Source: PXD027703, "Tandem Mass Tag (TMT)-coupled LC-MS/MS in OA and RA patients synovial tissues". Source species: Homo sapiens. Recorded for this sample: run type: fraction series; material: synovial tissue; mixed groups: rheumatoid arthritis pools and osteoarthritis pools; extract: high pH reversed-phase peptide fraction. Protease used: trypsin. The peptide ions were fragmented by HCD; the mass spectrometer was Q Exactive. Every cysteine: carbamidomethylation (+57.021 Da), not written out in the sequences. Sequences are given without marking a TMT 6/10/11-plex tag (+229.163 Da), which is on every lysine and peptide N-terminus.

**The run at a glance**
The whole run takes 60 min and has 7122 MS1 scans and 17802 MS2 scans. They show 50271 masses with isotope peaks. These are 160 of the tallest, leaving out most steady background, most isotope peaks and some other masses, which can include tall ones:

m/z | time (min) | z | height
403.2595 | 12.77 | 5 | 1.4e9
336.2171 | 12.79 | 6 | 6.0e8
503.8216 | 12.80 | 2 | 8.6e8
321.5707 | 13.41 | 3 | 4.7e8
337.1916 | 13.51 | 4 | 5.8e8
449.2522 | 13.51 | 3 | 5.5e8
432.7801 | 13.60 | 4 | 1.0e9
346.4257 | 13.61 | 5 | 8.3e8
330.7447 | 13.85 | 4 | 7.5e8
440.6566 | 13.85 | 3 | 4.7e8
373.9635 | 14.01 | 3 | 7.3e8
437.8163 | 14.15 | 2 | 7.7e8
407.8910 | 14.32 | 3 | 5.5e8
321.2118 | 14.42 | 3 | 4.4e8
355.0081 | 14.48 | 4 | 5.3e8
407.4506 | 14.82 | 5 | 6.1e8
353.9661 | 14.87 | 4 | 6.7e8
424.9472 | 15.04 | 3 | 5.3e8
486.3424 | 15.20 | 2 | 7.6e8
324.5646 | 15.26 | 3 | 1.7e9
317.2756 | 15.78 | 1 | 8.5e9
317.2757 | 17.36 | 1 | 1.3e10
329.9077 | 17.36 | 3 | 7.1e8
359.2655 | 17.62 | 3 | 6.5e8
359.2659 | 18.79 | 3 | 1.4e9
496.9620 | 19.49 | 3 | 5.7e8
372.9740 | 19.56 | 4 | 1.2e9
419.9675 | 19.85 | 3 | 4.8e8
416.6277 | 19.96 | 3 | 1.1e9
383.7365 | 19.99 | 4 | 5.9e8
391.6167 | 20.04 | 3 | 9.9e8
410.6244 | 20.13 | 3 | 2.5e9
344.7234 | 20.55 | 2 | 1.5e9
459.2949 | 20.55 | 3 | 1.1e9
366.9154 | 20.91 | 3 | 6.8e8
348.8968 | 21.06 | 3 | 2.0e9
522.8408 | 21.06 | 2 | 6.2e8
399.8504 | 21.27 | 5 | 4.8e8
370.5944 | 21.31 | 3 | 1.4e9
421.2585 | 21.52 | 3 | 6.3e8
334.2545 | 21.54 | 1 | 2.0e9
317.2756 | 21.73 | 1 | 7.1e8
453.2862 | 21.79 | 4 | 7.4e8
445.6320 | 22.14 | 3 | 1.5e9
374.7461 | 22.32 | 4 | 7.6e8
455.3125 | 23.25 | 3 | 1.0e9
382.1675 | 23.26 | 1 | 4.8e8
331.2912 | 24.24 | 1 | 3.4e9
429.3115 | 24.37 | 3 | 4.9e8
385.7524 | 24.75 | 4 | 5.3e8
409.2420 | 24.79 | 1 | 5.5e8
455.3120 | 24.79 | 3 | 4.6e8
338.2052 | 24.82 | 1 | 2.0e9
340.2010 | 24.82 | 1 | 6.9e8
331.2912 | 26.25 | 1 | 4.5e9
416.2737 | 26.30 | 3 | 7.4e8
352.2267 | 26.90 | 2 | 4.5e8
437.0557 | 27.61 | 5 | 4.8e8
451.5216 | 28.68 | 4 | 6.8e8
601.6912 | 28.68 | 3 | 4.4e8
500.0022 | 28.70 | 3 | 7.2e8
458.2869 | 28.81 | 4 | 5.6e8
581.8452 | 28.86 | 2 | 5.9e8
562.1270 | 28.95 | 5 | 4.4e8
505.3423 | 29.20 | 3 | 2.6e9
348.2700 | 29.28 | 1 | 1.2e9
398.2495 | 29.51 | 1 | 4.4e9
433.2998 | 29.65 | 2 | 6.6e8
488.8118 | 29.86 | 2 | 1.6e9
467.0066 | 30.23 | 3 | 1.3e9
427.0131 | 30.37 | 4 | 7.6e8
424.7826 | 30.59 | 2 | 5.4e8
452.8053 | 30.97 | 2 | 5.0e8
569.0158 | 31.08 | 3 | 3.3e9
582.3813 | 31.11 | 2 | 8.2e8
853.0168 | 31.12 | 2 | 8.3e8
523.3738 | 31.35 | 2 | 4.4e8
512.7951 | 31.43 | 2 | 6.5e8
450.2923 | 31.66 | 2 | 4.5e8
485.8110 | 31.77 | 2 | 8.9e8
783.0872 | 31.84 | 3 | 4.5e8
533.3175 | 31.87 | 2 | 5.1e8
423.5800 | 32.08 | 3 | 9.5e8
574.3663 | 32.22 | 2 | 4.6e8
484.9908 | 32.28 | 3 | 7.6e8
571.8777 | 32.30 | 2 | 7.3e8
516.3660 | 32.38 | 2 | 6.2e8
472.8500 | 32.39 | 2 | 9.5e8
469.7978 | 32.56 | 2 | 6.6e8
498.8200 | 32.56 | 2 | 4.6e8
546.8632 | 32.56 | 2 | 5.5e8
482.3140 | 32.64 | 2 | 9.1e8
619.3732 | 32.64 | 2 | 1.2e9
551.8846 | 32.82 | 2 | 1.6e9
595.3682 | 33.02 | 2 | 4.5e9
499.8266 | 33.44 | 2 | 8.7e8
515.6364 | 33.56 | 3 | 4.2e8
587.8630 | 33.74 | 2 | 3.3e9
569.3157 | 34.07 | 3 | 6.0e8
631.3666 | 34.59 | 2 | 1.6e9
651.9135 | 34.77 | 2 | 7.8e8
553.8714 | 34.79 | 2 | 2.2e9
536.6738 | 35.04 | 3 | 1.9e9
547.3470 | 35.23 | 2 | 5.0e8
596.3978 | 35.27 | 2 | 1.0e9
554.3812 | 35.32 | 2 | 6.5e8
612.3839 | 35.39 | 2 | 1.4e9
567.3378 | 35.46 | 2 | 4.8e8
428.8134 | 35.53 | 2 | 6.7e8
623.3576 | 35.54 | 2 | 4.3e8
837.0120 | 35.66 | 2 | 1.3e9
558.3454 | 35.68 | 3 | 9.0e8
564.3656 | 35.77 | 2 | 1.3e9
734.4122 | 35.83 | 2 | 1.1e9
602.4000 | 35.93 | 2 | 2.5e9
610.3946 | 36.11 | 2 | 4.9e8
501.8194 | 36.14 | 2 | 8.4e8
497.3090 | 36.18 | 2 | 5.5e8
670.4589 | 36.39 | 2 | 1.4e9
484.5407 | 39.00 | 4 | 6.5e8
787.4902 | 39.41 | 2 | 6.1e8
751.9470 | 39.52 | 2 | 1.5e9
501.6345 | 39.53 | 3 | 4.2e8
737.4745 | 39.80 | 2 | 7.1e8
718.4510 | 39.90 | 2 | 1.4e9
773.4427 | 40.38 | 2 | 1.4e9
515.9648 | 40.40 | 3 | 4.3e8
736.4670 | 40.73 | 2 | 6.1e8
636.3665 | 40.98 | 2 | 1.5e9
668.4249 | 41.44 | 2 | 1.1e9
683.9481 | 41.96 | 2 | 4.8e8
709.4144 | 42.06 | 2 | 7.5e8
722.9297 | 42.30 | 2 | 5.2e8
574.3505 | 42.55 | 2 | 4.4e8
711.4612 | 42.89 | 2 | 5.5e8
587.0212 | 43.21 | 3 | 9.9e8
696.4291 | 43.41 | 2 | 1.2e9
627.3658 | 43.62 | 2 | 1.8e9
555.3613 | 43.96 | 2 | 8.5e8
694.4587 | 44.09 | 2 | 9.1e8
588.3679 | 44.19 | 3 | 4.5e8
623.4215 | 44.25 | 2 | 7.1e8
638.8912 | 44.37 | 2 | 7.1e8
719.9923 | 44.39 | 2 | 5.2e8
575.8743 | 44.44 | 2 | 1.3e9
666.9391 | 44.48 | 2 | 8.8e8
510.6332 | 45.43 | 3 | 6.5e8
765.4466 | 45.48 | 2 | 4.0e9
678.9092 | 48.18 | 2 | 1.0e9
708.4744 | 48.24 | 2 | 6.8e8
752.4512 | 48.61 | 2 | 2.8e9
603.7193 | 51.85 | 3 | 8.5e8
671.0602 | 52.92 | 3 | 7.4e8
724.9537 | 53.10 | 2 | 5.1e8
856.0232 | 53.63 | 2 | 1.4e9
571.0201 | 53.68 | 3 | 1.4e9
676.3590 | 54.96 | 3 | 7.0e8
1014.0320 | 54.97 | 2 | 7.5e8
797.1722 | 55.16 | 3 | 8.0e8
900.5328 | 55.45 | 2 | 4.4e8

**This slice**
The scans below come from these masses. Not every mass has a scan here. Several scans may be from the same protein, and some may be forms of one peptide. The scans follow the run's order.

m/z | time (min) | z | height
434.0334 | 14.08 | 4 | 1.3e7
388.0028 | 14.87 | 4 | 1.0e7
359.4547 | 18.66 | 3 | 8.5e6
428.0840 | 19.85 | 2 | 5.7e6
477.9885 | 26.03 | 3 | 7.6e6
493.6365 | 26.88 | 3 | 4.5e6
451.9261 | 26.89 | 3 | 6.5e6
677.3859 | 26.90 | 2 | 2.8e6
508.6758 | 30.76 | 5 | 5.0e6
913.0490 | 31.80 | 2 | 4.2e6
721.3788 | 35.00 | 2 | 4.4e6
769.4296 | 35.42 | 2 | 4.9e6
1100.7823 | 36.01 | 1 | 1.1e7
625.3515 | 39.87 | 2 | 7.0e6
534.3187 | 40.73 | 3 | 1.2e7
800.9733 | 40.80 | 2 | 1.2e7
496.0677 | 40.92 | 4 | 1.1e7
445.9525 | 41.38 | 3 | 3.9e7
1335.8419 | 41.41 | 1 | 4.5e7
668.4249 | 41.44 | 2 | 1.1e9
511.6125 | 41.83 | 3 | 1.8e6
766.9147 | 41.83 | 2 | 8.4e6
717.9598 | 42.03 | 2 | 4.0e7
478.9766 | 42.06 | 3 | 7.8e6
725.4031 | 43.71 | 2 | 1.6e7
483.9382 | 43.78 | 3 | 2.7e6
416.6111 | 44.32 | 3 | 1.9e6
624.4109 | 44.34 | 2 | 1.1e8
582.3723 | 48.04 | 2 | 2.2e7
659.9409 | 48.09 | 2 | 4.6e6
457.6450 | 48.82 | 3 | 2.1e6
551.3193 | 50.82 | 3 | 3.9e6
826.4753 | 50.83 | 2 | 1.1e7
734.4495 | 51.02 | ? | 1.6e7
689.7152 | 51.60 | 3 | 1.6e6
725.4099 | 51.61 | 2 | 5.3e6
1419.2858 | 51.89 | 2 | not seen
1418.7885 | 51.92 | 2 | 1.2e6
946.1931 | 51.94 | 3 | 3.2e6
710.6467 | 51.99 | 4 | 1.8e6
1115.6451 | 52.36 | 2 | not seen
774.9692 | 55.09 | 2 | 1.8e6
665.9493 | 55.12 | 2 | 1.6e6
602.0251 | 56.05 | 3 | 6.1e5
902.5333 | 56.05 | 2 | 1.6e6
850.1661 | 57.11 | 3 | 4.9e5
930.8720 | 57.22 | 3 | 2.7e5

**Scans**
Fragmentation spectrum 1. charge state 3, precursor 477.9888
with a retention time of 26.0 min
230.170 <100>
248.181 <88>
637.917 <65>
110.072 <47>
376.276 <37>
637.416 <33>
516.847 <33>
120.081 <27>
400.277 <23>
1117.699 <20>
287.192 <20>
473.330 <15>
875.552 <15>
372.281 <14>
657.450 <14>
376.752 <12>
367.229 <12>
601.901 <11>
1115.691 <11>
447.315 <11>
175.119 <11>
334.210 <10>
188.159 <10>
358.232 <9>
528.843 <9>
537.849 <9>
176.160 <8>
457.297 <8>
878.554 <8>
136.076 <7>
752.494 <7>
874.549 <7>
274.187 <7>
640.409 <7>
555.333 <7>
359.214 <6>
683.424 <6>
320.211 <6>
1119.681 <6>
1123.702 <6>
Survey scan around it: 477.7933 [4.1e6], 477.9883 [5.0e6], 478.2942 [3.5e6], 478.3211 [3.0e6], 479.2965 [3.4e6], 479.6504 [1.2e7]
Assignment: GLN(+0.98)KLAK (0.90)
Protein: Exosome complex exonuclease RRP44 (DIS3, Q9Y2L1)
Explained peaks: 230.170 = whole tag, 287.192 = b1, 372.281 = a2, 376.276 = y1, 400.277 = b2, 447.315 = y2, 516.847 = y5++, 528.843 = b6++

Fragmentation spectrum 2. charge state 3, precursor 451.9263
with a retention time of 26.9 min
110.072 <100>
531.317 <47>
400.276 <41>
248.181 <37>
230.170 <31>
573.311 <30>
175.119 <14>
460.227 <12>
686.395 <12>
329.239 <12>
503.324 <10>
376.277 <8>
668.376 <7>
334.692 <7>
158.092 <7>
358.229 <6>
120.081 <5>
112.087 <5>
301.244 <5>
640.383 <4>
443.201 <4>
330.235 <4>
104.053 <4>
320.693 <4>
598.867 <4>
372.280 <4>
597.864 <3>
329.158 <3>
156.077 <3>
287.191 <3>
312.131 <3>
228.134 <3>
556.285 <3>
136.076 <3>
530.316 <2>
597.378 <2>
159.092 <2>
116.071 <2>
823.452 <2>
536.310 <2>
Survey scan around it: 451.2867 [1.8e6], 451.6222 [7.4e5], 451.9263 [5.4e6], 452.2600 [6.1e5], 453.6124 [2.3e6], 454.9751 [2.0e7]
Assignment: VAMHILNNGR (0.99)
Protein: Very long-chain specific acyl-CoA dehydrogenase, mitochondrial (ACADVL, P49748)
Explained peaks: 104.053 = imm. M, 110.072 = imm. H, 112.087 = imm. R-NH3, 158.092 = y1-NH3, 175.119 = y1, 228.134 = internal LN, 230.170 = whole tag, 301.244 = a1, 329.158 = y3-NH3, 329.239 = b1, 334.692 = b4++, 372.280 = a2, 400.276 = b2, 443.201 = y4-NH3, 460.227 = y4, 503.324 = a3, 531.317 = b3, 556.285 = y5-NH3, 573.311 = y5, 640.383 = a4, 668.376 = b4, 686.395 = y6, 823.452 = y7

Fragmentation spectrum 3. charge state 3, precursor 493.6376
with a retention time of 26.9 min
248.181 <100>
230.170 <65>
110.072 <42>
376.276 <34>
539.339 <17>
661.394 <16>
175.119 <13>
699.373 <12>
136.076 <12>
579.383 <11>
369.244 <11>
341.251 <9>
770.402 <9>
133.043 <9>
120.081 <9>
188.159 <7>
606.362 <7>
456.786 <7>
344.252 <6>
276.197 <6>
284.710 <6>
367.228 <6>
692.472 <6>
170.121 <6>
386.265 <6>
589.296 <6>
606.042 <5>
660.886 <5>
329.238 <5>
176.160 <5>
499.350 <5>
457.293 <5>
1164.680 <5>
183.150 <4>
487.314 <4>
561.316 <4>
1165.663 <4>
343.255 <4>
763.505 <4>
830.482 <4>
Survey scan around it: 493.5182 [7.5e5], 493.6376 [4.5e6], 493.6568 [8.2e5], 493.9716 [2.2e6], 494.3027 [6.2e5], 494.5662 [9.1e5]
Assignment: RPILACYK (0.99)
Protein: Protein PML (PML, P29590)
Explained peaks: 133.043 = imm. C(cam), 136.076 = imm. Y, 230.170 = whole tag, 376.276 = y1, 386.265 = b1, 539.339 = y2, 579.383 = b3-NH3, 692.472 = b4-NH3, 699.373 = y3, 763.505 = b5-NH3, 770.402 = y4

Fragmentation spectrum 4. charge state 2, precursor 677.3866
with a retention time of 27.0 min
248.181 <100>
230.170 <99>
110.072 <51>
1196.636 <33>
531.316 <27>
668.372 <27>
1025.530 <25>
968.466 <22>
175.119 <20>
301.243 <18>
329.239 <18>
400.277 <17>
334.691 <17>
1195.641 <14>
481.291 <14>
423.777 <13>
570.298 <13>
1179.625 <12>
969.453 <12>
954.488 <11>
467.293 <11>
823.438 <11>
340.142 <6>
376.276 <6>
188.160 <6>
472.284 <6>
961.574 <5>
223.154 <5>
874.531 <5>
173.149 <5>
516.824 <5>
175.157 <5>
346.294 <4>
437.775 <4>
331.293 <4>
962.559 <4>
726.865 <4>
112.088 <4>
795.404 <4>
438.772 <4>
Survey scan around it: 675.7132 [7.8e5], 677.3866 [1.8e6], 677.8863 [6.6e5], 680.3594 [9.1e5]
The same neutral mass as scan 2, in a different charge state and at about the same time. Recurring here: that scan's b1, b2, b3, b4 and y1.
Assignment: VAMHILNNGR (0.98)
Protein: Very long-chain specific acyl-CoA dehydrogenase, mitochondrial (ACADVL, P49748)
Explained peaks: 110.072 = imm. H, 112.088 = imm. R-NH3, 175.119 = y1, 230.170 = whole tag, 301.243 = a1, 329.239 = b1, 340.142 = internal AMH, 400.277 = b2, 438.772 = b6-H2O++, 531.316 = b3, 668.372 = b4, 954.488 = y8, 1025.530 = y9

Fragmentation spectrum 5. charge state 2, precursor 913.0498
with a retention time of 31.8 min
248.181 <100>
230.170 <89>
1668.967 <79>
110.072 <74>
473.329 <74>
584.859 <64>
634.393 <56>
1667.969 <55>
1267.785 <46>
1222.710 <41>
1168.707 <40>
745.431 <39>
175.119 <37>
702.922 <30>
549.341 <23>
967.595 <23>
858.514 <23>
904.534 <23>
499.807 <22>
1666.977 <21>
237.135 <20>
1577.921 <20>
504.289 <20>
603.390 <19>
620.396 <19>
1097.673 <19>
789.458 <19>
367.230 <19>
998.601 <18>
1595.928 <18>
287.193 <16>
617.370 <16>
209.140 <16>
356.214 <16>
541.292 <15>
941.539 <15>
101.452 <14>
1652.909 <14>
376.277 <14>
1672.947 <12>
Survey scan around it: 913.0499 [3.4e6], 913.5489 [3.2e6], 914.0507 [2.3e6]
Assignment: HHLQIPIHFPK (0.90)
Protein: Glutathione S-transferase kappa 1 (GSTK1, Q9Y2Q3)
Explained peaks: 110.072 = imm. H, 230.170 = whole tag, 367.230 = b1, 376.277 = y1, 473.329 = y2, 504.289 = b2, 617.370 = b3, 620.396 = y3, 745.431 = b4, 858.514 = b5, 904.534 = prec-NH3++, 967.595 = y6

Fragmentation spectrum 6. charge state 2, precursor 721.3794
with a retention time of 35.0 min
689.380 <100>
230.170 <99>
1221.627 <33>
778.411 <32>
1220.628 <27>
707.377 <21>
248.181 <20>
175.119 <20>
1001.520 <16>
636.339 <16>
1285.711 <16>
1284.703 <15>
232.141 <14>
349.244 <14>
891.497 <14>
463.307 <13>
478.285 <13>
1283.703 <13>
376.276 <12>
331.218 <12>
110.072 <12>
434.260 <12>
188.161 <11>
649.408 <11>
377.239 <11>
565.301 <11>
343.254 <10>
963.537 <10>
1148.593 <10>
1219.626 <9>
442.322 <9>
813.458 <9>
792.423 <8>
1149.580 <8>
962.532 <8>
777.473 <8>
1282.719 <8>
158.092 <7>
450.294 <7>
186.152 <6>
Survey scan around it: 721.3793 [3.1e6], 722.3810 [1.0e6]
Assignment: FGMAAALAGTM(+15.99)R (0.99)
Protein: Very long-chain specific acyl-CoA dehydrogenase, mitochondrial (ACADVL, P49748)
Explained peaks: 158.092 = y1-NH3, 175.119 = y1, 230.170 = whole tag, 349.244 = a1, 377.239 = b1, 434.260 = b2, 565.301 = b3, 636.339 = b4, 689.380 = prec-CH4SO++, 707.377 = b5, 778.411 = b6, 813.458 = y9-CH4SO, 891.497 = b7, 962.532 = b8, 1001.520 = y11-CH4SO

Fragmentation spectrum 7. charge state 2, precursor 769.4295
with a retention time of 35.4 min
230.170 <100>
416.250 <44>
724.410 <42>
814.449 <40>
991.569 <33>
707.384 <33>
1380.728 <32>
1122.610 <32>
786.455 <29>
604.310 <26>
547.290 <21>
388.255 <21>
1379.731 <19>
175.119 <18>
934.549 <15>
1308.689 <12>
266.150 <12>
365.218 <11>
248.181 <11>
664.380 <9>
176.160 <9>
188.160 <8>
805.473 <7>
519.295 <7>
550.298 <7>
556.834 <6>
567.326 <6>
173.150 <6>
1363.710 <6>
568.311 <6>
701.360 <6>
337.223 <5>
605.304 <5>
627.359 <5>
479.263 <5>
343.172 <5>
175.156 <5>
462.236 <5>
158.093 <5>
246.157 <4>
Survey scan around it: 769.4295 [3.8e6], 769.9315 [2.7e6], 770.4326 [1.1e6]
Assignment: WMGPIPPAVNAR (0.99)
Protein: Glutathione S-transferase kappa 1 (GSTK1, Q9Y2Q3)
Explained peaks: 158.093 = y1-NH3, 175.119 = y1, 230.170 = whole tag, 246.157 = y2, 266.150 = internal PPA, 343.172 = y3-NH3, 365.218 = internal GPIP, 388.255 = a1, 416.250 = b1, 479.263 = internal PPAVN, 519.295 = a2, 547.290 = b2, 550.298 = internal PPAVNA, 604.310 = b3, 627.359 = y6, 701.360 = b4, 707.384 = y7-NH3, 724.410 = y7, 786.455 = a5, 814.449 = b5, 934.549 = y9, 991.569 = y10, 1122.610 = y11

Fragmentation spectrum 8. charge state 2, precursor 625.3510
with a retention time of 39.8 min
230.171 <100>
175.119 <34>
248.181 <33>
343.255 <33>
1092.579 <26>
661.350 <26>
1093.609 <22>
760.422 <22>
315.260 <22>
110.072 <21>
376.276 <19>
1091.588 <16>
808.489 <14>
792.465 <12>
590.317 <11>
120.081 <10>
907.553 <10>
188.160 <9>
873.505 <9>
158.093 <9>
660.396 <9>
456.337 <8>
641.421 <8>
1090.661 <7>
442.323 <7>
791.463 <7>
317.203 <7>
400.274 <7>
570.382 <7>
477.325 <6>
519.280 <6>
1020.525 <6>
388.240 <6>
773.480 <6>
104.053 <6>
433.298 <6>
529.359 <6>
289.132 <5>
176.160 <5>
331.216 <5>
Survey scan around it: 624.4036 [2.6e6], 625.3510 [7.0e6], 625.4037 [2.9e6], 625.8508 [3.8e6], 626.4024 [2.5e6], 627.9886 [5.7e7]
Assignment: SAMAAVLAMR (0.99)
Protein: Protein PML (PML, P29590)
Explained peaks: 104.053 = imm. M, 158.093 = y1-NH3, 175.119 = y1, 230.171 = whole tag, 289.132 = y2-NH3, 317.203 = b1, 388.240 = b2, 519.280 = b3, 590.317 = b4, 661.350 = b5, 760.422 = b6, 873.505 = b7

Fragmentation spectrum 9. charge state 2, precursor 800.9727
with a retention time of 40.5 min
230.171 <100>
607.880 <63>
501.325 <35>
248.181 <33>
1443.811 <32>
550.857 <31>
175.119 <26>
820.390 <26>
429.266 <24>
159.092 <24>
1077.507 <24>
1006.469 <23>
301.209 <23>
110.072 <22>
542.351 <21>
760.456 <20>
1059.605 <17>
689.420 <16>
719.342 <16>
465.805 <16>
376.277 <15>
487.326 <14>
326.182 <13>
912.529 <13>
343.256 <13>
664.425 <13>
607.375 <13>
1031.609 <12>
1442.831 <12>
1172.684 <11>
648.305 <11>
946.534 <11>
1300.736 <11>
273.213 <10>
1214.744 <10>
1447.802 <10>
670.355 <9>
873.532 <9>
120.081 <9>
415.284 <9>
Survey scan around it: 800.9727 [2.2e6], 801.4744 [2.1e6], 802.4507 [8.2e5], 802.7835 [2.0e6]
Assignment: AQLFALTGVQPAR (0.99)
Protein: Ubiquitin carboxyl-terminal hydrolase 14 (USP14, P54578)
Explained peaks: 120.081 = imm. F, 175.119 = y1, 230.171 = whole tag, 273.213 = a1, 301.209 = b1, 326.182 = y3-NH3, 429.266 = b2, 542.351 = b3, 689.420 = b4, 760.456 = b5, 873.532 = b6, 912.529 = y9, 1031.609 = b8, 1059.605 = y10, 1172.684 = y11, 1300.736 = y12

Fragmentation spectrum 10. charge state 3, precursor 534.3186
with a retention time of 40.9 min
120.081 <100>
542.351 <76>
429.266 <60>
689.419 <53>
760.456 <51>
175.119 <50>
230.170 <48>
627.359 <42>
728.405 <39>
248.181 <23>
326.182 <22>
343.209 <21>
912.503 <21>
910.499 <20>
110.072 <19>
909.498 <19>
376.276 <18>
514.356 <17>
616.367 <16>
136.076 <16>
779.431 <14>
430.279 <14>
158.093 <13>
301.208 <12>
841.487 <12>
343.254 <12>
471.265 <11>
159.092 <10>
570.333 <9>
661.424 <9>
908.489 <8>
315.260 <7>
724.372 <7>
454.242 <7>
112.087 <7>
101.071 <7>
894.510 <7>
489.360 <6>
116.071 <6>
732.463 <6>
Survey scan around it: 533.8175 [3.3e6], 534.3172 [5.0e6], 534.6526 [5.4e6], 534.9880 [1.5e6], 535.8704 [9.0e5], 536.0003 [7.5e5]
Same neutral mass as scan 9, in a different charge state and at about the same time. The peaks in common include scan 9's b1, b2, b3, b4, b5 and y1.
Assignment: AQLFALTGVQPAR (0.99)
Protein: Ubiquitin carboxyl-terminal hydrolase 14 (USP14, P54578)
Explained peaks: 101.071 = imm. Q, 112.087 = imm. R-NH3, 120.081 = imm. F, 158.093 = y1-NH3, 175.119 = y1, 230.170 = whole tag, 301.208 = b1, 326.182 = y3-NH3, 343.209 = y3, 429.266 = b2, 454.242 = y4-NH3, 471.265 = y4, 514.356 = a3, 542.351 = b3, 570.333 = y5, 627.359 = y6, 661.424 = a4, 689.419 = b4, 728.405 = y7, 732.463 = a5, 760.456 = b5, 841.487 = y8, 894.510 = y9-H2O

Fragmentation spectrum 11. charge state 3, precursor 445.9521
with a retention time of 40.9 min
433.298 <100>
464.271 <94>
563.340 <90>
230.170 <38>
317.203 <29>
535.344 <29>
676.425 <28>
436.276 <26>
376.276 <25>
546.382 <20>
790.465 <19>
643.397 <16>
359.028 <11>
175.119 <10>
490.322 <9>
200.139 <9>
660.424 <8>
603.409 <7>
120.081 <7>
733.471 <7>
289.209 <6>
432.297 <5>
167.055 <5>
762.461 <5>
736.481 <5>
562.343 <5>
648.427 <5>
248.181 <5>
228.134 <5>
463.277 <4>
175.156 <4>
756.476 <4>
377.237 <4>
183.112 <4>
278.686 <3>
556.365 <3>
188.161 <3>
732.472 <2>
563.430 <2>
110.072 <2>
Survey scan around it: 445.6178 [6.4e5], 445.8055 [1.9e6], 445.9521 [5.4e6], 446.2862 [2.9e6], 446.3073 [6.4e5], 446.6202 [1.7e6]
Assignment: SFVLNLGK (0.99)
Protein: Galectin-1 (LGALS1, P09382)
Explained peaks: 120.081 = imm. F, 200.139 = internal LN-CO, 228.134 = internal LN, 230.170 = whole tag, 289.209 = a1, 317.203 = b1, 376.276 = y1, 433.298 = y2, 436.276 = a2, 464.271 = b2, 535.344 = a3, 546.382 = y3, 563.340 = b3, 643.397 = y4-NH3, 648.427 = a4, 660.424 = y4, 676.425 = b4, 756.476 = y5-NH3, 790.465 = b5

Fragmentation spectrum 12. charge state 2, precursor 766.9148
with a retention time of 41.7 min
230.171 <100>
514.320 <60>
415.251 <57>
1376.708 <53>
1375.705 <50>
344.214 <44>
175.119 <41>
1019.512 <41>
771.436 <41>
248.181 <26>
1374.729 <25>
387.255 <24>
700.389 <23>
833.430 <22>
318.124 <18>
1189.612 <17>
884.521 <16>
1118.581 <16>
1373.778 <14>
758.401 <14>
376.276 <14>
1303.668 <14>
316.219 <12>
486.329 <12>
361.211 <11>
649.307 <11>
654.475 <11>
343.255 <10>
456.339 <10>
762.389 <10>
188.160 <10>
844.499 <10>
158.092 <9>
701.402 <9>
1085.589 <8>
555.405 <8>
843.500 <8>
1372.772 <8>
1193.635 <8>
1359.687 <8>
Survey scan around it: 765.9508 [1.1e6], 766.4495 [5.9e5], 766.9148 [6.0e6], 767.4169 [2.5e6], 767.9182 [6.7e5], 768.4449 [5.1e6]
Assignment: NAVWALSNLCR (0.99)
Protein: Importin subunit alpha-7 (KPNA6, O60684) (or a close relative)
Explained peaks: 158.092 = y1-NH3, 175.119 = y1, 230.171 = whole tag, 316.219 = a1, 318.124 = y2-NH3, 344.214 = b1, 387.255 = a2, 415.251 = b2, 486.329 = a3, 514.320 = b3, 649.307 = y5, 758.401 = prec-NH3++, 762.389 = y6, 771.436 = b5, 833.430 = y7, 884.521 = b6, 1019.512 = y8, 1085.589 = b8, 1118.581 = y9, 1189.612 = y10

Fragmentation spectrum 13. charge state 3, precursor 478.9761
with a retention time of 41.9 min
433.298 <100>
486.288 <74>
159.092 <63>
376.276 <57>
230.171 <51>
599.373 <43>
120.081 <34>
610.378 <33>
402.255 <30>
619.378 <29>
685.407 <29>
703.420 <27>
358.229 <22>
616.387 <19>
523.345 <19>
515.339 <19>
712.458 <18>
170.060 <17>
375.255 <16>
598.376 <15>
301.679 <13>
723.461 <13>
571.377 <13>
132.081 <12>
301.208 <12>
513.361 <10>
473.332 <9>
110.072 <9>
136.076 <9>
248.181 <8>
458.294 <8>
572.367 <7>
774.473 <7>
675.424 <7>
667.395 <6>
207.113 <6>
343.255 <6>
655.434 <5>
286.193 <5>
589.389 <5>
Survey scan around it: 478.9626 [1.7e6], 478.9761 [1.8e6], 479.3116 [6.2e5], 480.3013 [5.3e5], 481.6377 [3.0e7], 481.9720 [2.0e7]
Assignment: QQILLSFK (0.99)
Protein: Annexin A11 (ANXA11, P50995)
Explained peaks: 120.081 = imm. F, 230.171 = whole tag, 358.229 = b1, 376.276 = y1, 458.294 = a2, 486.288 = b2, 523.345 = y2, 571.377 = a3, 599.373 = b3, 610.378 = y3, 712.458 = b4, 723.461 = y4

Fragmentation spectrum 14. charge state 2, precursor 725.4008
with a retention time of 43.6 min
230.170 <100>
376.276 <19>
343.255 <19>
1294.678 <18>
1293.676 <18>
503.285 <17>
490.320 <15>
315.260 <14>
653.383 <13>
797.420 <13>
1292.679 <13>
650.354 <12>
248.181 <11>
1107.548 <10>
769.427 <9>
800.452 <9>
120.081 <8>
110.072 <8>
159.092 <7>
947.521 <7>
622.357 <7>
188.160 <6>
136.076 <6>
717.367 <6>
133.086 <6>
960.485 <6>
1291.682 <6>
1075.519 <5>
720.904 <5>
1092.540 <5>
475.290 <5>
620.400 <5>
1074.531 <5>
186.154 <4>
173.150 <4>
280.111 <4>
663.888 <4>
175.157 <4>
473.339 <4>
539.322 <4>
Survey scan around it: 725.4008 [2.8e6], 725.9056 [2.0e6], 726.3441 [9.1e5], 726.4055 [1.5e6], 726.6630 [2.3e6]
Assignment: LCFFYNK (0.99)
Protein: Afamin (AFM, P43652)
Explained peaks: 120.081 = imm. F, 136.076 = imm. Y, 230.170 = whole tag, 315.260 = a1, 343.255 = b1, 376.276 = y1, 475.290 = a2, 490.320 = y2, 503.285 = b2, 622.357 = a3, 650.354 = b3, 653.383 = y3, 769.427 = a4, 797.420 = b4, 800.452 = y4, 947.521 = y5, 960.485 = b5, 1074.531 = b6, 1107.548 = y6

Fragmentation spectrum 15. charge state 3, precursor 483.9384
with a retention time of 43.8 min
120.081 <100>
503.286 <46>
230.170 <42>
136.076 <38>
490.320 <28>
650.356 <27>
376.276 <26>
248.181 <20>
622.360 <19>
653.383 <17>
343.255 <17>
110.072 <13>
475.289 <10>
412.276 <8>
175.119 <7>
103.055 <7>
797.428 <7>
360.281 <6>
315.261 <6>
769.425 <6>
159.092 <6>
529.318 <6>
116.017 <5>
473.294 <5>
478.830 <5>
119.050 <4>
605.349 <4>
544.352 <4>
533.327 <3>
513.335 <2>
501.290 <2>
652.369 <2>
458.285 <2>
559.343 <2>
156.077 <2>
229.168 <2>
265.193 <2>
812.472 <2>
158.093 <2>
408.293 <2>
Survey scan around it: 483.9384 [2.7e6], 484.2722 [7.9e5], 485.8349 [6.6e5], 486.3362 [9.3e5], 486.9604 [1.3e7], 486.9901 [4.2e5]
Same neutral mass as scan 14, at another charge and at about the same time. Shared peaks include scan 14's b1, b2, b3, b4, y1, y2 and y3.
Assignment: LCFFYNK (0.99)
Protein: Afamin (AFM, P43652)
Explained peaks: 120.081 = imm. F, 136.076 = imm. Y, 230.170 = whole tag, 315.261 = a1, 343.255 = b1, 376.276 = y1, 473.294 = y2-NH3, 475.289 = a2, 490.320 = y2, 503.286 = b2, 622.360 = a3, 650.356 = b3, 653.383 = y3, 769.425 = a4, 797.428 = b4

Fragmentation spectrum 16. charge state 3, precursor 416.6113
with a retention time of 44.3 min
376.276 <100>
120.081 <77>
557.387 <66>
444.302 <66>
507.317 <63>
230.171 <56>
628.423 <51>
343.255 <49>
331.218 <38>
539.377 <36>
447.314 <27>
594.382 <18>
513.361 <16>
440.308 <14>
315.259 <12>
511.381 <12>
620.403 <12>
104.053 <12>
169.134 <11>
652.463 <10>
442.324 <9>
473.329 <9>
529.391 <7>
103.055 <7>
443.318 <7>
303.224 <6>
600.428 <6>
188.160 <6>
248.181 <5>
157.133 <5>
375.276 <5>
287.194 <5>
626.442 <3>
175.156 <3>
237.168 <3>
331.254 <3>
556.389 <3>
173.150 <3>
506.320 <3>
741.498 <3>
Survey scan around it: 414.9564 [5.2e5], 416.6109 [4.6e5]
Assignment: TILALMK (0.99)
Protein: Annexin A11 (ANXA11, P50995)
Explained peaks: 104.053 = imm. M, 230.171 = whole tag, 303.224 = a1, 331.218 = b1, 376.276 = y1, 444.302 = b2, 507.317 = y2, 529.391 = a3, 539.377 = b3-H2O, 557.387 = b3, 600.428 = a4, 620.403 = y3, 628.423 = b4

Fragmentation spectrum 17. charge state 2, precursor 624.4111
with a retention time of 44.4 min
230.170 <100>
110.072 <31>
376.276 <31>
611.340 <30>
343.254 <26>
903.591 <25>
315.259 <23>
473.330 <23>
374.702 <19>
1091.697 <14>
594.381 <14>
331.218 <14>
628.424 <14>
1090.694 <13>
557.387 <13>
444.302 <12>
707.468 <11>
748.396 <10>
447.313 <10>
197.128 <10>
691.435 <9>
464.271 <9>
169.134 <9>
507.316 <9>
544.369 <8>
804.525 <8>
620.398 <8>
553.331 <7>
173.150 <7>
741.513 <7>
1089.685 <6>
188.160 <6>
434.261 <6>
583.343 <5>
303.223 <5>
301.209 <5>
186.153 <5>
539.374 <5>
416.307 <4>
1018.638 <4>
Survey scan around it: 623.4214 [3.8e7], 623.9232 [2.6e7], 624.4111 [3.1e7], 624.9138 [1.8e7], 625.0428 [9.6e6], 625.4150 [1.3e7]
Same neutral mass as scan 16, in a different charge state and at about the same time. The peaks in common include scan 16's b1, b2, b3, b4, y1, y2 and y3.
Assignment: TILALMK (0.99)
Protein: Annexin A11 (ANXA11, P50995)
Explained peaks: 230.170 = whole tag, 303.223 = a1, 331.218 = b1, 376.276 = y1, 416.307 = a2, 444.302 = b2, 507.316 = y2, 539.374 = b3-H2O, 557.387 = b3, 620.398 = y3, 628.424 = b4, 691.435 = y4, 741.513 = b5, 804.525 = y5

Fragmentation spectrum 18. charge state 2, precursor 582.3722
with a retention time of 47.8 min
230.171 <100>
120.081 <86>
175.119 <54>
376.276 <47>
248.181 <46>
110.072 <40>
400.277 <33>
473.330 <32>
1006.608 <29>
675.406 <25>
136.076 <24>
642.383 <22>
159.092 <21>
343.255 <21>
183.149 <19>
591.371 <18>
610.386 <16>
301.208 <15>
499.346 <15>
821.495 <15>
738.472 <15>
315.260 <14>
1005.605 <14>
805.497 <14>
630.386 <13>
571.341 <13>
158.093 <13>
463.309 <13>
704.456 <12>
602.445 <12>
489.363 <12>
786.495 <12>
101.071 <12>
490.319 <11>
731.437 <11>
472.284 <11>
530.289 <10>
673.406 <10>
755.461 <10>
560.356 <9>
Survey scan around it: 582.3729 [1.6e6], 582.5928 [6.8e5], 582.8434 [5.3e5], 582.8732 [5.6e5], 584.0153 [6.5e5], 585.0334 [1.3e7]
Assignment: LFTLTALR (0.80) or something else (0.20)
Protein: Glutamine--tRNA ligase (QARS1, P47897), if the peptide is right
Explained peaks: 120.081 = imm. F, 158.093 = y1-NH3, 175.119 = y1, 230.171 = whole tag, 315.260 = a1, 343.255 = b1, 490.319 = b2, 591.371 = b3, 704.456 = b4, 805.497 = b5, 821.495 = y7

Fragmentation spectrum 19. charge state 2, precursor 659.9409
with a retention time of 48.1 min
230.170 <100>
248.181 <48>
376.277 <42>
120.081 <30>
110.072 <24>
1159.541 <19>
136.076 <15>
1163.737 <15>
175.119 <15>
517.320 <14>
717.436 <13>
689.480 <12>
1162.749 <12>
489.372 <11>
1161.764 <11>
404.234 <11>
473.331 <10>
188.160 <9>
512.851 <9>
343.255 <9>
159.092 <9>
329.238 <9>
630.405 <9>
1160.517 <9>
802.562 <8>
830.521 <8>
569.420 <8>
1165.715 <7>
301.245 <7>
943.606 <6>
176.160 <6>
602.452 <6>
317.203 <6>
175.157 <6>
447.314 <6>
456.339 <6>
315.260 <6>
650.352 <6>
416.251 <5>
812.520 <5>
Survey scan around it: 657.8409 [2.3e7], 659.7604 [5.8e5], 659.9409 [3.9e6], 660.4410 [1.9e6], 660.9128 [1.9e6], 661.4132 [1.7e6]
Assignment: SSLISLLK (0.95)
Protein: Eukaryotic translation initiation factor 4 gamma 2 (EIF4G2, P78344) (or a close relative)
Explained peaks: 230.170 = whole tag, 317.203 = b1, 376.277 = y1, 404.234 = b2, 517.320 = b3, 602.452 = y3, 630.405 = b4, 689.480 = y4, 717.436 = b5, 802.562 = y5, 830.521 = b6, 943.606 = b7

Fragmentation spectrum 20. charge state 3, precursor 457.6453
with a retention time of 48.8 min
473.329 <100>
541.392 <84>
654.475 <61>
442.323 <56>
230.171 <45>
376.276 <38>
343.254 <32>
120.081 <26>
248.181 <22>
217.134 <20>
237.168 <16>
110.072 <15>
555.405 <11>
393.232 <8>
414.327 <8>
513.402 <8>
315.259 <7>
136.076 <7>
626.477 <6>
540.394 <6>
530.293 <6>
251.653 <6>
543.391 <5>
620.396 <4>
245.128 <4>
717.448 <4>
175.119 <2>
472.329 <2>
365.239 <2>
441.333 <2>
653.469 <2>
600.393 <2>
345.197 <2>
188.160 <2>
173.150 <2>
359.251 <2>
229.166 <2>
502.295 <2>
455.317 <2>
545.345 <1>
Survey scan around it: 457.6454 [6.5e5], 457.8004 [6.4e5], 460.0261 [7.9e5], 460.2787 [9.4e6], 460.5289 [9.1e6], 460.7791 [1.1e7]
Assignment: LVVLPFPK (0.99)
Protein: Fetuin-B (FETUB, Q9UGM5)
Explained peaks: 120.081 = imm. F, 217.134 = internal PF-CO, 230.171 = whole tag, 237.168 = y2++, 245.128 = internal PF, 315.259 = a1, 343.254 = b1, 359.251 = y1-NH3, 376.276 = y1, 414.327 = a2, 442.323 = b2, 455.317 = y2-H2O, 473.329 = y2, 513.402 = a3, 541.392 = b3, 620.396 = y3, 626.477 = a4, 654.475 = b4, 717.448 = y4

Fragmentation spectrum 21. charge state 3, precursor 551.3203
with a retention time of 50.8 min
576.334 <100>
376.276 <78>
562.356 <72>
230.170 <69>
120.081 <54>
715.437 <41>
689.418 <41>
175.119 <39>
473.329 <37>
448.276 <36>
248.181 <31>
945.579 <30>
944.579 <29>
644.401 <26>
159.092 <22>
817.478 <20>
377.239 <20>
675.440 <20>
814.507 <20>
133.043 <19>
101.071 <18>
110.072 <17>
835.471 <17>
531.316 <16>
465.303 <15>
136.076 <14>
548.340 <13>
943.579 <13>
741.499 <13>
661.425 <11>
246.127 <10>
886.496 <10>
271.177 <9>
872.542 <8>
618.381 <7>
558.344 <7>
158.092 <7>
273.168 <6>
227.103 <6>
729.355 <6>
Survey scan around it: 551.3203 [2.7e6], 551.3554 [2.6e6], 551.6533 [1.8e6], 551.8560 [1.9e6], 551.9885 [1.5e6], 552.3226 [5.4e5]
Assignment: FAQLQCLWK (0.99)
Protein: Solute carrier family 66 member 3 (SLC66A3, Q8N755)
Explained peaks: 101.071 = imm. Q, 120.081 = imm. F, 133.043 = imm. C(cam), 159.092 = imm. W, 230.170 = whole tag, 273.168 = y2-NH3++, 376.276 = y1, 377.239 = b1, 448.276 = b2, 548.340 = a3, 562.356 = y2, 576.334 = b3, 661.425 = a4, 675.440 = y3, 689.418 = b4, 817.478 = b5, 835.471 = y4

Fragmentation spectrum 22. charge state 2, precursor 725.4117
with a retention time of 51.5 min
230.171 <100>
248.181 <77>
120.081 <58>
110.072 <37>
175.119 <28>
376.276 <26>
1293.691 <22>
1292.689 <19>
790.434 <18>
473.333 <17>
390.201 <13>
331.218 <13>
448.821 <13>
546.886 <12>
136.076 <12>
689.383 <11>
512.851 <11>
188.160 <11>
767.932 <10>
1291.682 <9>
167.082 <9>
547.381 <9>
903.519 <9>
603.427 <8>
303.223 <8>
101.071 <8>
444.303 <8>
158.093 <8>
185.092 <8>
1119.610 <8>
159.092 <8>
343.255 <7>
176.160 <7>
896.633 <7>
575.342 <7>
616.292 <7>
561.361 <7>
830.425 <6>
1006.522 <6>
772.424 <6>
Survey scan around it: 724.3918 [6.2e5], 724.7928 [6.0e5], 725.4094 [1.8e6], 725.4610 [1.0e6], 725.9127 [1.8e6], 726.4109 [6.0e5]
Assignment: TLMNTIMQLR (0.99)
Protein: SWI/SNF-related matrix-associated actin-dependent regulator of chromatin subfamily A member 2 (SMARCA2, P51531) (or a close relative)
Explained peaks: 101.071 = imm. Q, 158.093 = y1-NH3, 175.119 = y1, 230.171 = whole tag, 303.223 = a1, 331.218 = b1, 444.303 = b2, 575.342 = b3, 689.383 = b4, 772.424 = b5-H2O, 790.434 = b5, 903.519 = b6, 1006.522 = y8, 1119.610 = y9

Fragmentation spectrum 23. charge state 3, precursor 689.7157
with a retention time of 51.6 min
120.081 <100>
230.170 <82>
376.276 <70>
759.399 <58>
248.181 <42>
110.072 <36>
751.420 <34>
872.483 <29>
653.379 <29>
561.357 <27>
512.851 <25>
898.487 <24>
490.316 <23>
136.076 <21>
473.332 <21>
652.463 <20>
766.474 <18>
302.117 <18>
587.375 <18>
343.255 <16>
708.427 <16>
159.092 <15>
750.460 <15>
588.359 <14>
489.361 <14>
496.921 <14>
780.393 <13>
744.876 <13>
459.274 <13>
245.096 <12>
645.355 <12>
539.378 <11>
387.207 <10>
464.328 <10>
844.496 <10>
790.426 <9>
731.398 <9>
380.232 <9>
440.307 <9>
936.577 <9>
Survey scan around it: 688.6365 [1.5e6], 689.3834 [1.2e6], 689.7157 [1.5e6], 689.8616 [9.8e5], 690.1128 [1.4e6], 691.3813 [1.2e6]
Assignment: unidentified

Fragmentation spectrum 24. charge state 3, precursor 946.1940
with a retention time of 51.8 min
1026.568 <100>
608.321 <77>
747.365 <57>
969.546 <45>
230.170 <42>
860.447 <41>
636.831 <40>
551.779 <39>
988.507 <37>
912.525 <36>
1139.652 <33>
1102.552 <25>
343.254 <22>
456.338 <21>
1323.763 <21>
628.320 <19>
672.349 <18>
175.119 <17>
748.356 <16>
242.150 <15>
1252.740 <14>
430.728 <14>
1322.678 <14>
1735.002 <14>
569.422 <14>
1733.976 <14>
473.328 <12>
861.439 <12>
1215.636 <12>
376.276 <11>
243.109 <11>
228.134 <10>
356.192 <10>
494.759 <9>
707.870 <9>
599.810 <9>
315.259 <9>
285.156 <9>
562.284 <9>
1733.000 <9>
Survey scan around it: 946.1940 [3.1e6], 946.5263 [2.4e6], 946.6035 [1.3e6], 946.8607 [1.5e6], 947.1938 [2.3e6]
Assignment: GMGSGQLQNLGAAVAILGGPGTVQGVVR (0.90)
Protein: Copper chaperone for superoxide dismutase (CCS, O14618)
Explained peaks: 175.119 = y1, 228.134 = internal NL, 230.170 = whole tag, 242.150 = internal QL, 243.109 = internal QN, 285.156 = internal NLG, 356.192 = internal LQN, 562.284 = b4, 747.365 = b6, 860.447 = b7, 912.525 = y9, 969.546 = y10, 988.507 = b8, 1026.568 = y11, 1102.552 = b9, 1139.652 = y12, 1215.636 = b10, 1252.740 = y13, 1323.763 = y14

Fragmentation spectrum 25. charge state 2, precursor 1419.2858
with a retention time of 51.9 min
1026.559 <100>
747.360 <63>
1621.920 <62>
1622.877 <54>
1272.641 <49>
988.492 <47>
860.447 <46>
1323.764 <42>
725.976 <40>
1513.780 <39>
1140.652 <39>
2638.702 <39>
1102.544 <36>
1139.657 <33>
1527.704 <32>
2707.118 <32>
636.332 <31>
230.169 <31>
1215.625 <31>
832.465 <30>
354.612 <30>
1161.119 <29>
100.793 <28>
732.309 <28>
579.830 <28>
Assignment: GMGSGQLQNLGAAVAILGGPGTVQGVVR as its M+1 isotope (0.90)
Protein: Copper chaperone for superoxide dismutase (CCS, O14618)
Explained peaks: 230.169 = whole tag, 747.360 = b6, 860.447 = b7, 988.492 = b8, 1026.559 = y11, 1102.544 = b9, 1139.657 = y12, 1140.652 = y12 isotope, 1215.625 = b10, 1272.641 = b11, 1323.764 = y14, 1513.780 = b14, 1621.920 = y18

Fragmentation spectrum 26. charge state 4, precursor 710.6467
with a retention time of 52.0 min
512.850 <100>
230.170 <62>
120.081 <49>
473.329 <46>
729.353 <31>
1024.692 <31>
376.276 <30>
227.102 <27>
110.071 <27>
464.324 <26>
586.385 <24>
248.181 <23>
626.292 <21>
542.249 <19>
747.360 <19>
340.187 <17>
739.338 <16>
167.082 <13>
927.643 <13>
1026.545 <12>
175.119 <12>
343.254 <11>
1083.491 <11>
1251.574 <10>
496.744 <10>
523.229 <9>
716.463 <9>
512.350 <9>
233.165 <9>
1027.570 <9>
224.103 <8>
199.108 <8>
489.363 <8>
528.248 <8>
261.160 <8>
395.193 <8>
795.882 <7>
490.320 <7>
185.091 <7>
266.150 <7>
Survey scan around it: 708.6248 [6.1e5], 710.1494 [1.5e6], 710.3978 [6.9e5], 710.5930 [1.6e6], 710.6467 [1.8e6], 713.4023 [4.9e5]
Assignment: GMGSGQLQNLGAAVAILGGPGTVQ(+0.98)GVVR as its M+2 isotope (0.20) or GMGSGQLQN(+0.98)LGAAVAILGGPGTVQGVVR as its M+2 isotope (0.20) or GMGSGQLQNLGAAVAILGGPGTVQGVVR as its M+3 isotope (0.10) or something else (0.50)
The extra dalton could be deamidation or an isotope peak.
Protein: Copper chaperone for superoxide dismutase (CCS, O14618), if the peptide is right
Explained peaks, taking the likeliest candidate: 175.119 = y1, 230.170 = whole tag, 729.353 = b6-H2O, 747.360 = b6, 1027.570 = y11

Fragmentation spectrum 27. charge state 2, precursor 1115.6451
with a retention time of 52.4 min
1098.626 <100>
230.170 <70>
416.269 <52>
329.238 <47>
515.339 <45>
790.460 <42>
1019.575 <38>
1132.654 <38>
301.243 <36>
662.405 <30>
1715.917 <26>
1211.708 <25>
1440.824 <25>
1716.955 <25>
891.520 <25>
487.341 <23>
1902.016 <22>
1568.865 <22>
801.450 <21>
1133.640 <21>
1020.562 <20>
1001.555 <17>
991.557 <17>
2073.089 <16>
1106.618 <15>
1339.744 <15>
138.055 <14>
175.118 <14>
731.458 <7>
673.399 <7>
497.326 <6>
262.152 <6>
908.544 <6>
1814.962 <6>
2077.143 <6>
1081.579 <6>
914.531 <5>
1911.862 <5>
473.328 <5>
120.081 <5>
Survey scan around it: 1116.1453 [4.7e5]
Assignment: VSVFQTQLPSLGAGLLQSR (0.99)
Protein: Protein transport protein Sec24B (SEC24B, O95487)
Explained peaks: 120.081 = imm. F, 175.118 = y1, 230.170 = whole tag, 262.152 = y2, 301.243 = a1, 329.238 = b1, 416.269 = b2, 487.341 = a3, 497.326 = b3-H2O, 515.339 = b3, 662.405 = b4, 673.399 = y6, 790.460 = b5, 801.450 = y8, 891.520 = b6, 914.531 = y9, 1001.555 = y10, 1019.575 = b7, 1081.579 = y11-NH3, 1098.626 = y11, 1106.618 = prec-H2O++, 1132.654 = b8, 1211.708 = y12, 1339.744 = y13, 1440.824 = y14, 1568.865 = y15, 1715.917 = y16, 1902.016 = y18

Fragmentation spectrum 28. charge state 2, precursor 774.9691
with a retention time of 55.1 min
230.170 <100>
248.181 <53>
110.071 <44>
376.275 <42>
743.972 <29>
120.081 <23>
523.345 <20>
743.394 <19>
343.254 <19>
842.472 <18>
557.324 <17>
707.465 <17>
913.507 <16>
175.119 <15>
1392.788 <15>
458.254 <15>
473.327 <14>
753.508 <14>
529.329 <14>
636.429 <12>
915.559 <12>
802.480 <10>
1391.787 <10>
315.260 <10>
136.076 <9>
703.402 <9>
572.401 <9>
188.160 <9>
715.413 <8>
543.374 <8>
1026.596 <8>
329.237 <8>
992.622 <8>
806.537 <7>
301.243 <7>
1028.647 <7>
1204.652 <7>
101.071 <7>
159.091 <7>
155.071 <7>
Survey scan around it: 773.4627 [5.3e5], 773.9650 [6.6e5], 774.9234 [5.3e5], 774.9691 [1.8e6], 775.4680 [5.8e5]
Assignment: GGNVWVALFK (0.99)
Protein: Collagen alpha-1(VIII) chain (COL8A1, P27658)
Explained peaks: 120.081 = imm. F, 159.091 = imm. W, 230.170 = whole tag, 376.275 = y1, 458.254 = b3, 523.345 = y2, 529.329 = a4, 557.324 = b4, 636.429 = y3, 707.465 = y4, 806.537 = y5, 842.472 = b6, 913.507 = b7, 992.622 = y6, 1026.596 = b8

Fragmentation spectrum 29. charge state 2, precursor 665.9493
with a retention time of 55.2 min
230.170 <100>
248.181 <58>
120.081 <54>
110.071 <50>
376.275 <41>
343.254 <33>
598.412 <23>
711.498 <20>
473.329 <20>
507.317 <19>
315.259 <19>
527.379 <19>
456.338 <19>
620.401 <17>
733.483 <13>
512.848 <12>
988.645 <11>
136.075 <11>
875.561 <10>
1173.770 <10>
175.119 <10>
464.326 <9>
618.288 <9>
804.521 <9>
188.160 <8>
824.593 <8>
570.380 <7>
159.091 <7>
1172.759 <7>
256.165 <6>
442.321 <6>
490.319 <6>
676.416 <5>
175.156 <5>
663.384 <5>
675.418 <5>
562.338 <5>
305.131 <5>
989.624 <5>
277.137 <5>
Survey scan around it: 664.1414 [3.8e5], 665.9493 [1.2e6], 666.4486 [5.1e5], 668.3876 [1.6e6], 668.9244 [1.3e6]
Assignment: ILAAIIMK (0.99)
Protein: Double-stranded RNA-specific adenosine deaminase (ADAR, P55265)
Explained peaks: 230.170 = whole tag, 256.165 = internal LAA, 315.259 = a1, 343.254 = b1, 376.275 = y1, 456.338 = b2, 507.317 = y2, 527.379 = b3, 598.412 = b4, 620.401 = y3, 711.498 = b5, 733.483 = y4, 804.521 = y5, 875.561 = y6, 988.645 = y7

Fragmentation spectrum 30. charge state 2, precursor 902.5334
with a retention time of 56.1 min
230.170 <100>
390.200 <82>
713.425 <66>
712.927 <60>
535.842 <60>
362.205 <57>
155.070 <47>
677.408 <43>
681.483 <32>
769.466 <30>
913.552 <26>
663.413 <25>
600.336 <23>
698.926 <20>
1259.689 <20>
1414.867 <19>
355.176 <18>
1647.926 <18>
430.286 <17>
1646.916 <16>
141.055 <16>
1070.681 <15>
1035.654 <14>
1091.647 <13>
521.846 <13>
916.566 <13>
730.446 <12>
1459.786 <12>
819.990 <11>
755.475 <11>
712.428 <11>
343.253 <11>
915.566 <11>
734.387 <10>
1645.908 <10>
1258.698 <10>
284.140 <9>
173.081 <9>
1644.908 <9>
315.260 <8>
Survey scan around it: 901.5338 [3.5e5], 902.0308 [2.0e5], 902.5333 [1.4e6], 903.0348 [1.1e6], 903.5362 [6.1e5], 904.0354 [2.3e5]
Assignment: CPLLKPWALTF (0.99)
Protein: Fructose-bisphosphate aldolase A (ALDOA, P04075)
Explained peaks: 230.170 = whole tag, 284.140 = internal PW, 355.176 = internal PWA, 362.205 = a1, 390.200 = b1, 535.842 = b5++, 600.336 = b3, 677.408 = b7++, 681.483 = internal PLLK, 698.926 = y10-H2O++, 712.927 = b8++, 713.425 = b4, 734.387 = y6, 769.466 = b9++, 819.990 = b10++, 1070.681 = b5, 1091.647 = y7, 1414.867 = y10

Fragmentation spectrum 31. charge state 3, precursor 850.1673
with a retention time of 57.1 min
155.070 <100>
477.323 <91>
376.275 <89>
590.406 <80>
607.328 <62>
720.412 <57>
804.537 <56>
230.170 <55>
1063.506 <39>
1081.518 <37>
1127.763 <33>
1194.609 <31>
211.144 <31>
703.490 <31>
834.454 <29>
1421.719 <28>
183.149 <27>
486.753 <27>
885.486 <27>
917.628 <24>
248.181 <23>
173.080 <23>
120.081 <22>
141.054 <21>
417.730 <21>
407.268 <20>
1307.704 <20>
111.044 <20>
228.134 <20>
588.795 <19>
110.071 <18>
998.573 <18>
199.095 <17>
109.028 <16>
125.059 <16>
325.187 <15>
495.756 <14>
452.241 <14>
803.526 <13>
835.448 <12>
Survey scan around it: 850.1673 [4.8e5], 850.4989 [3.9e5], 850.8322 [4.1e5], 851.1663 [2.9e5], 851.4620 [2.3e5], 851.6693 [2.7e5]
Assignment: DYVLNCSILNPLLTLLTK (0.99)
Protein: Importin subunit alpha-7 (KPNA6, O60684)
Explained peaks: 183.149 = internal PL-CO, 211.144 = internal PL, 228.134 = internal LN, 230.170 = whole tag, 325.187 = internal LNP, 376.275 = y1, 477.323 = y2, 590.406 = y3, 607.328 = b3, 703.490 = y4, 720.412 = b4, 804.537 = y5, 834.454 = b5, 917.628 = y6, 1063.506 = b7-H2O, 1081.518 = b7, 1127.763 = y8, 1194.609 = b8, 1421.719 = b10

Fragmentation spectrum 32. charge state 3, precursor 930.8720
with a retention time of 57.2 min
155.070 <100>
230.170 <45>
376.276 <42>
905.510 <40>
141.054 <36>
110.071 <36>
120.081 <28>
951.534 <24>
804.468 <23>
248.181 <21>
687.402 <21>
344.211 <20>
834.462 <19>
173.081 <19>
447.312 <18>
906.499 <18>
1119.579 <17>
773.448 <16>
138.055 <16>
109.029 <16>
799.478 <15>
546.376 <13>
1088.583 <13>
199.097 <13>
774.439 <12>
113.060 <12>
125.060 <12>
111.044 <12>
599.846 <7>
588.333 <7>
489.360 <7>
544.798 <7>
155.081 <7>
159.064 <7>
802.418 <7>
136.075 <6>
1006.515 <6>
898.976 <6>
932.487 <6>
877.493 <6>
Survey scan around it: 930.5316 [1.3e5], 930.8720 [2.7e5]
Assignment: NPFVFAPTLLTVAVHFEEVAK as its M+3 isotope (0.99)
Protein: Afamin (AFM, P43652)
Explained peaks: 110.071 = imm. H, 120.081 = imm. F, 230.170 = whole tag, 344.211 = b1, 376.276 = y1, 447.312 = y2, 544.798 = y7++, 546.376 = y3, 588.333 = b3, 687.402 = b4, 804.468 = y5, 834.462 = b5, 905.510 = b6, 951.534 = y6, 1088.583 = y7

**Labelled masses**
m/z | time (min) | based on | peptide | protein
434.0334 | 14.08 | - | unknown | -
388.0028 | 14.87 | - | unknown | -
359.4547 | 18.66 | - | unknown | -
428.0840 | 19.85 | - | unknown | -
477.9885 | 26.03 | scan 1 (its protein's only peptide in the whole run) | GLN(+0.98)KLAK | DIS3 (rests on one peptide)
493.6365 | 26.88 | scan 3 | RPILACYK | PML
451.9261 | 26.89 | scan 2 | VAMHILNNGR | ACADVL
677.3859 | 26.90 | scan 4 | VAMHILNNGR | ACADVL
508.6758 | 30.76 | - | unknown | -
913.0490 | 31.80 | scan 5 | HHLQIPIHFPK | GSTK1
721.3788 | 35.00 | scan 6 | FGMAAALAGTM(+15.99)R | ACADVL
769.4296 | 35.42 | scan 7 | WMGPIPPAVNAR | GSTK1
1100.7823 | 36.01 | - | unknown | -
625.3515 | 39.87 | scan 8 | SAMAAVLAMR | PML
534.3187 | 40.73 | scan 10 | AQLFALTGVQPAR | USP14
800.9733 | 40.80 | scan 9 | AQLFALTGVQPAR | USP14
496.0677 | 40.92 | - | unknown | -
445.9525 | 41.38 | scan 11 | SFVLNLGK | LGALS1
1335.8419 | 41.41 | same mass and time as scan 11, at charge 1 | SFVLNLGK | LGALS1
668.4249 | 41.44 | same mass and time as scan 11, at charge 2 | SFVLNLGK | LGALS1
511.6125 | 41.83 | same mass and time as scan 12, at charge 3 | NAVWALSNLCR | KPNA6 (or a close relative)
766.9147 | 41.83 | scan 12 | NAVWALSNLCR | KPNA6 (or a close relative)
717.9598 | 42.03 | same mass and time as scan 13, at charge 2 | QQILLSFK | ANXA11
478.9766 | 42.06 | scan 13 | QQILLSFK | ANXA11
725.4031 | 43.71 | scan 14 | LCFFYNK | AFM
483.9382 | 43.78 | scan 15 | LCFFYNK | AFM
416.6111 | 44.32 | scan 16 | TILALMK | ANXA11
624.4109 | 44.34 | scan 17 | TILALMK | ANXA11
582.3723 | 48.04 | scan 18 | LFTLTALR (uncertain) | QARS1, if the peptide is right
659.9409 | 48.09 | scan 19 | SSLISLLK | EIF4G2 (or a close relative)
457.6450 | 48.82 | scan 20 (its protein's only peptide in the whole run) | LVVLPFPK | FETUB (rests on one peptide)
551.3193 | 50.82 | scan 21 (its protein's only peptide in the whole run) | FAQLQCLWK | SLC66A3 (rests on one peptide)
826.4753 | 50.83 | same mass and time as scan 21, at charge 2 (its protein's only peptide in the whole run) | FAQLQCLWK | SLC66A3 (rests on one peptide)
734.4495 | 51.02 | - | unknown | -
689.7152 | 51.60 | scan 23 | unknown | -
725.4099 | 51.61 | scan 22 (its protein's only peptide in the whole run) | TLMNTIMQLR | SMARCA2 (or a close relative) (rests on one peptide)
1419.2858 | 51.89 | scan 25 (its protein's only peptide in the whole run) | GMGSGQLQNLGAAVAILGGPGTVQGVVR as its M+1 isotope | CCS (rests on one peptide)
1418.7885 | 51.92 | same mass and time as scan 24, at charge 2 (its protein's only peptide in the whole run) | GMGSGQLQNLGAAVAILGGPGTVQGVVR | CCS (rests on one peptide)
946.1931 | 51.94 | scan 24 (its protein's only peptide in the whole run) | GMGSGQLQNLGAAVAILGGPGTVQGVVR | CCS (rests on one peptide)
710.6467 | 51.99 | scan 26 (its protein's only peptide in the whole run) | GMGSGQLQNLGAAVAILGGPGTVQ(+0.98)GVVR as its M+2 isotope (only a guess) | CCS, if the peptide is right (rests on one peptide)
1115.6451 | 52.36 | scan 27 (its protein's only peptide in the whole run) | VSVFQTQLPSLGAGLLQSR | SEC24B (rests on one peptide)
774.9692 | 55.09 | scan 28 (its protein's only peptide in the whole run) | GGNVWVALFK | COL8A1 (rests on one peptide)
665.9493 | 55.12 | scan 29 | ILAAIIMK | ADAR
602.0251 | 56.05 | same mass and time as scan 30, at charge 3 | CPLLKPWALTF | ALDOA
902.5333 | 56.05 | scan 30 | CPLLKPWALTF | ALDOA
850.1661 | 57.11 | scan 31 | DYVLNCSILNPLLTLLTK | KPNA6
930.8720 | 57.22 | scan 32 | NPFVFAPTLLTVAVHFEEVAK as its M+3 isotope | AFM

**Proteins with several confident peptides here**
- Scans 2, 4 and 6: 2 peptides of Very long-chain specific acyl-CoA dehydrogenase, mitochondrial (ACADVL, P49748). These scans cover residues 332-353 of its 655 residues.
- Scans 3 and 8: 2 peptides of Protein PML (PML, P29590). These scans cover residues 671-678 and 742-751 of its 882 residues.
- Scans 5 and 7: 2 peptides of Glutathione S-transferase kappa 1 (GSTK1, Q9Y2Q3). These scans cover residues 75-85 and 214-225 of its 226 residues.
- Scans 12 and 31: 2 peptides of Importin subunit alpha-7 (KPNA6, O60684). These scans cover residues 203-220 and 229-239 of its 536 residues. 1 of the peptides could also come from a close relative.
- Scans 13, 16 and 17: 2 peptides of Annexin A11 (ANXA11, P50995). These scans cover residues 236-243 and 265-271 of its 505 residues.
- Scans 14, 15 and 32: 2 peptides of Afamin (AFM, P43652). These scans cover residues 123-129 and 170-190 of its 599 residues.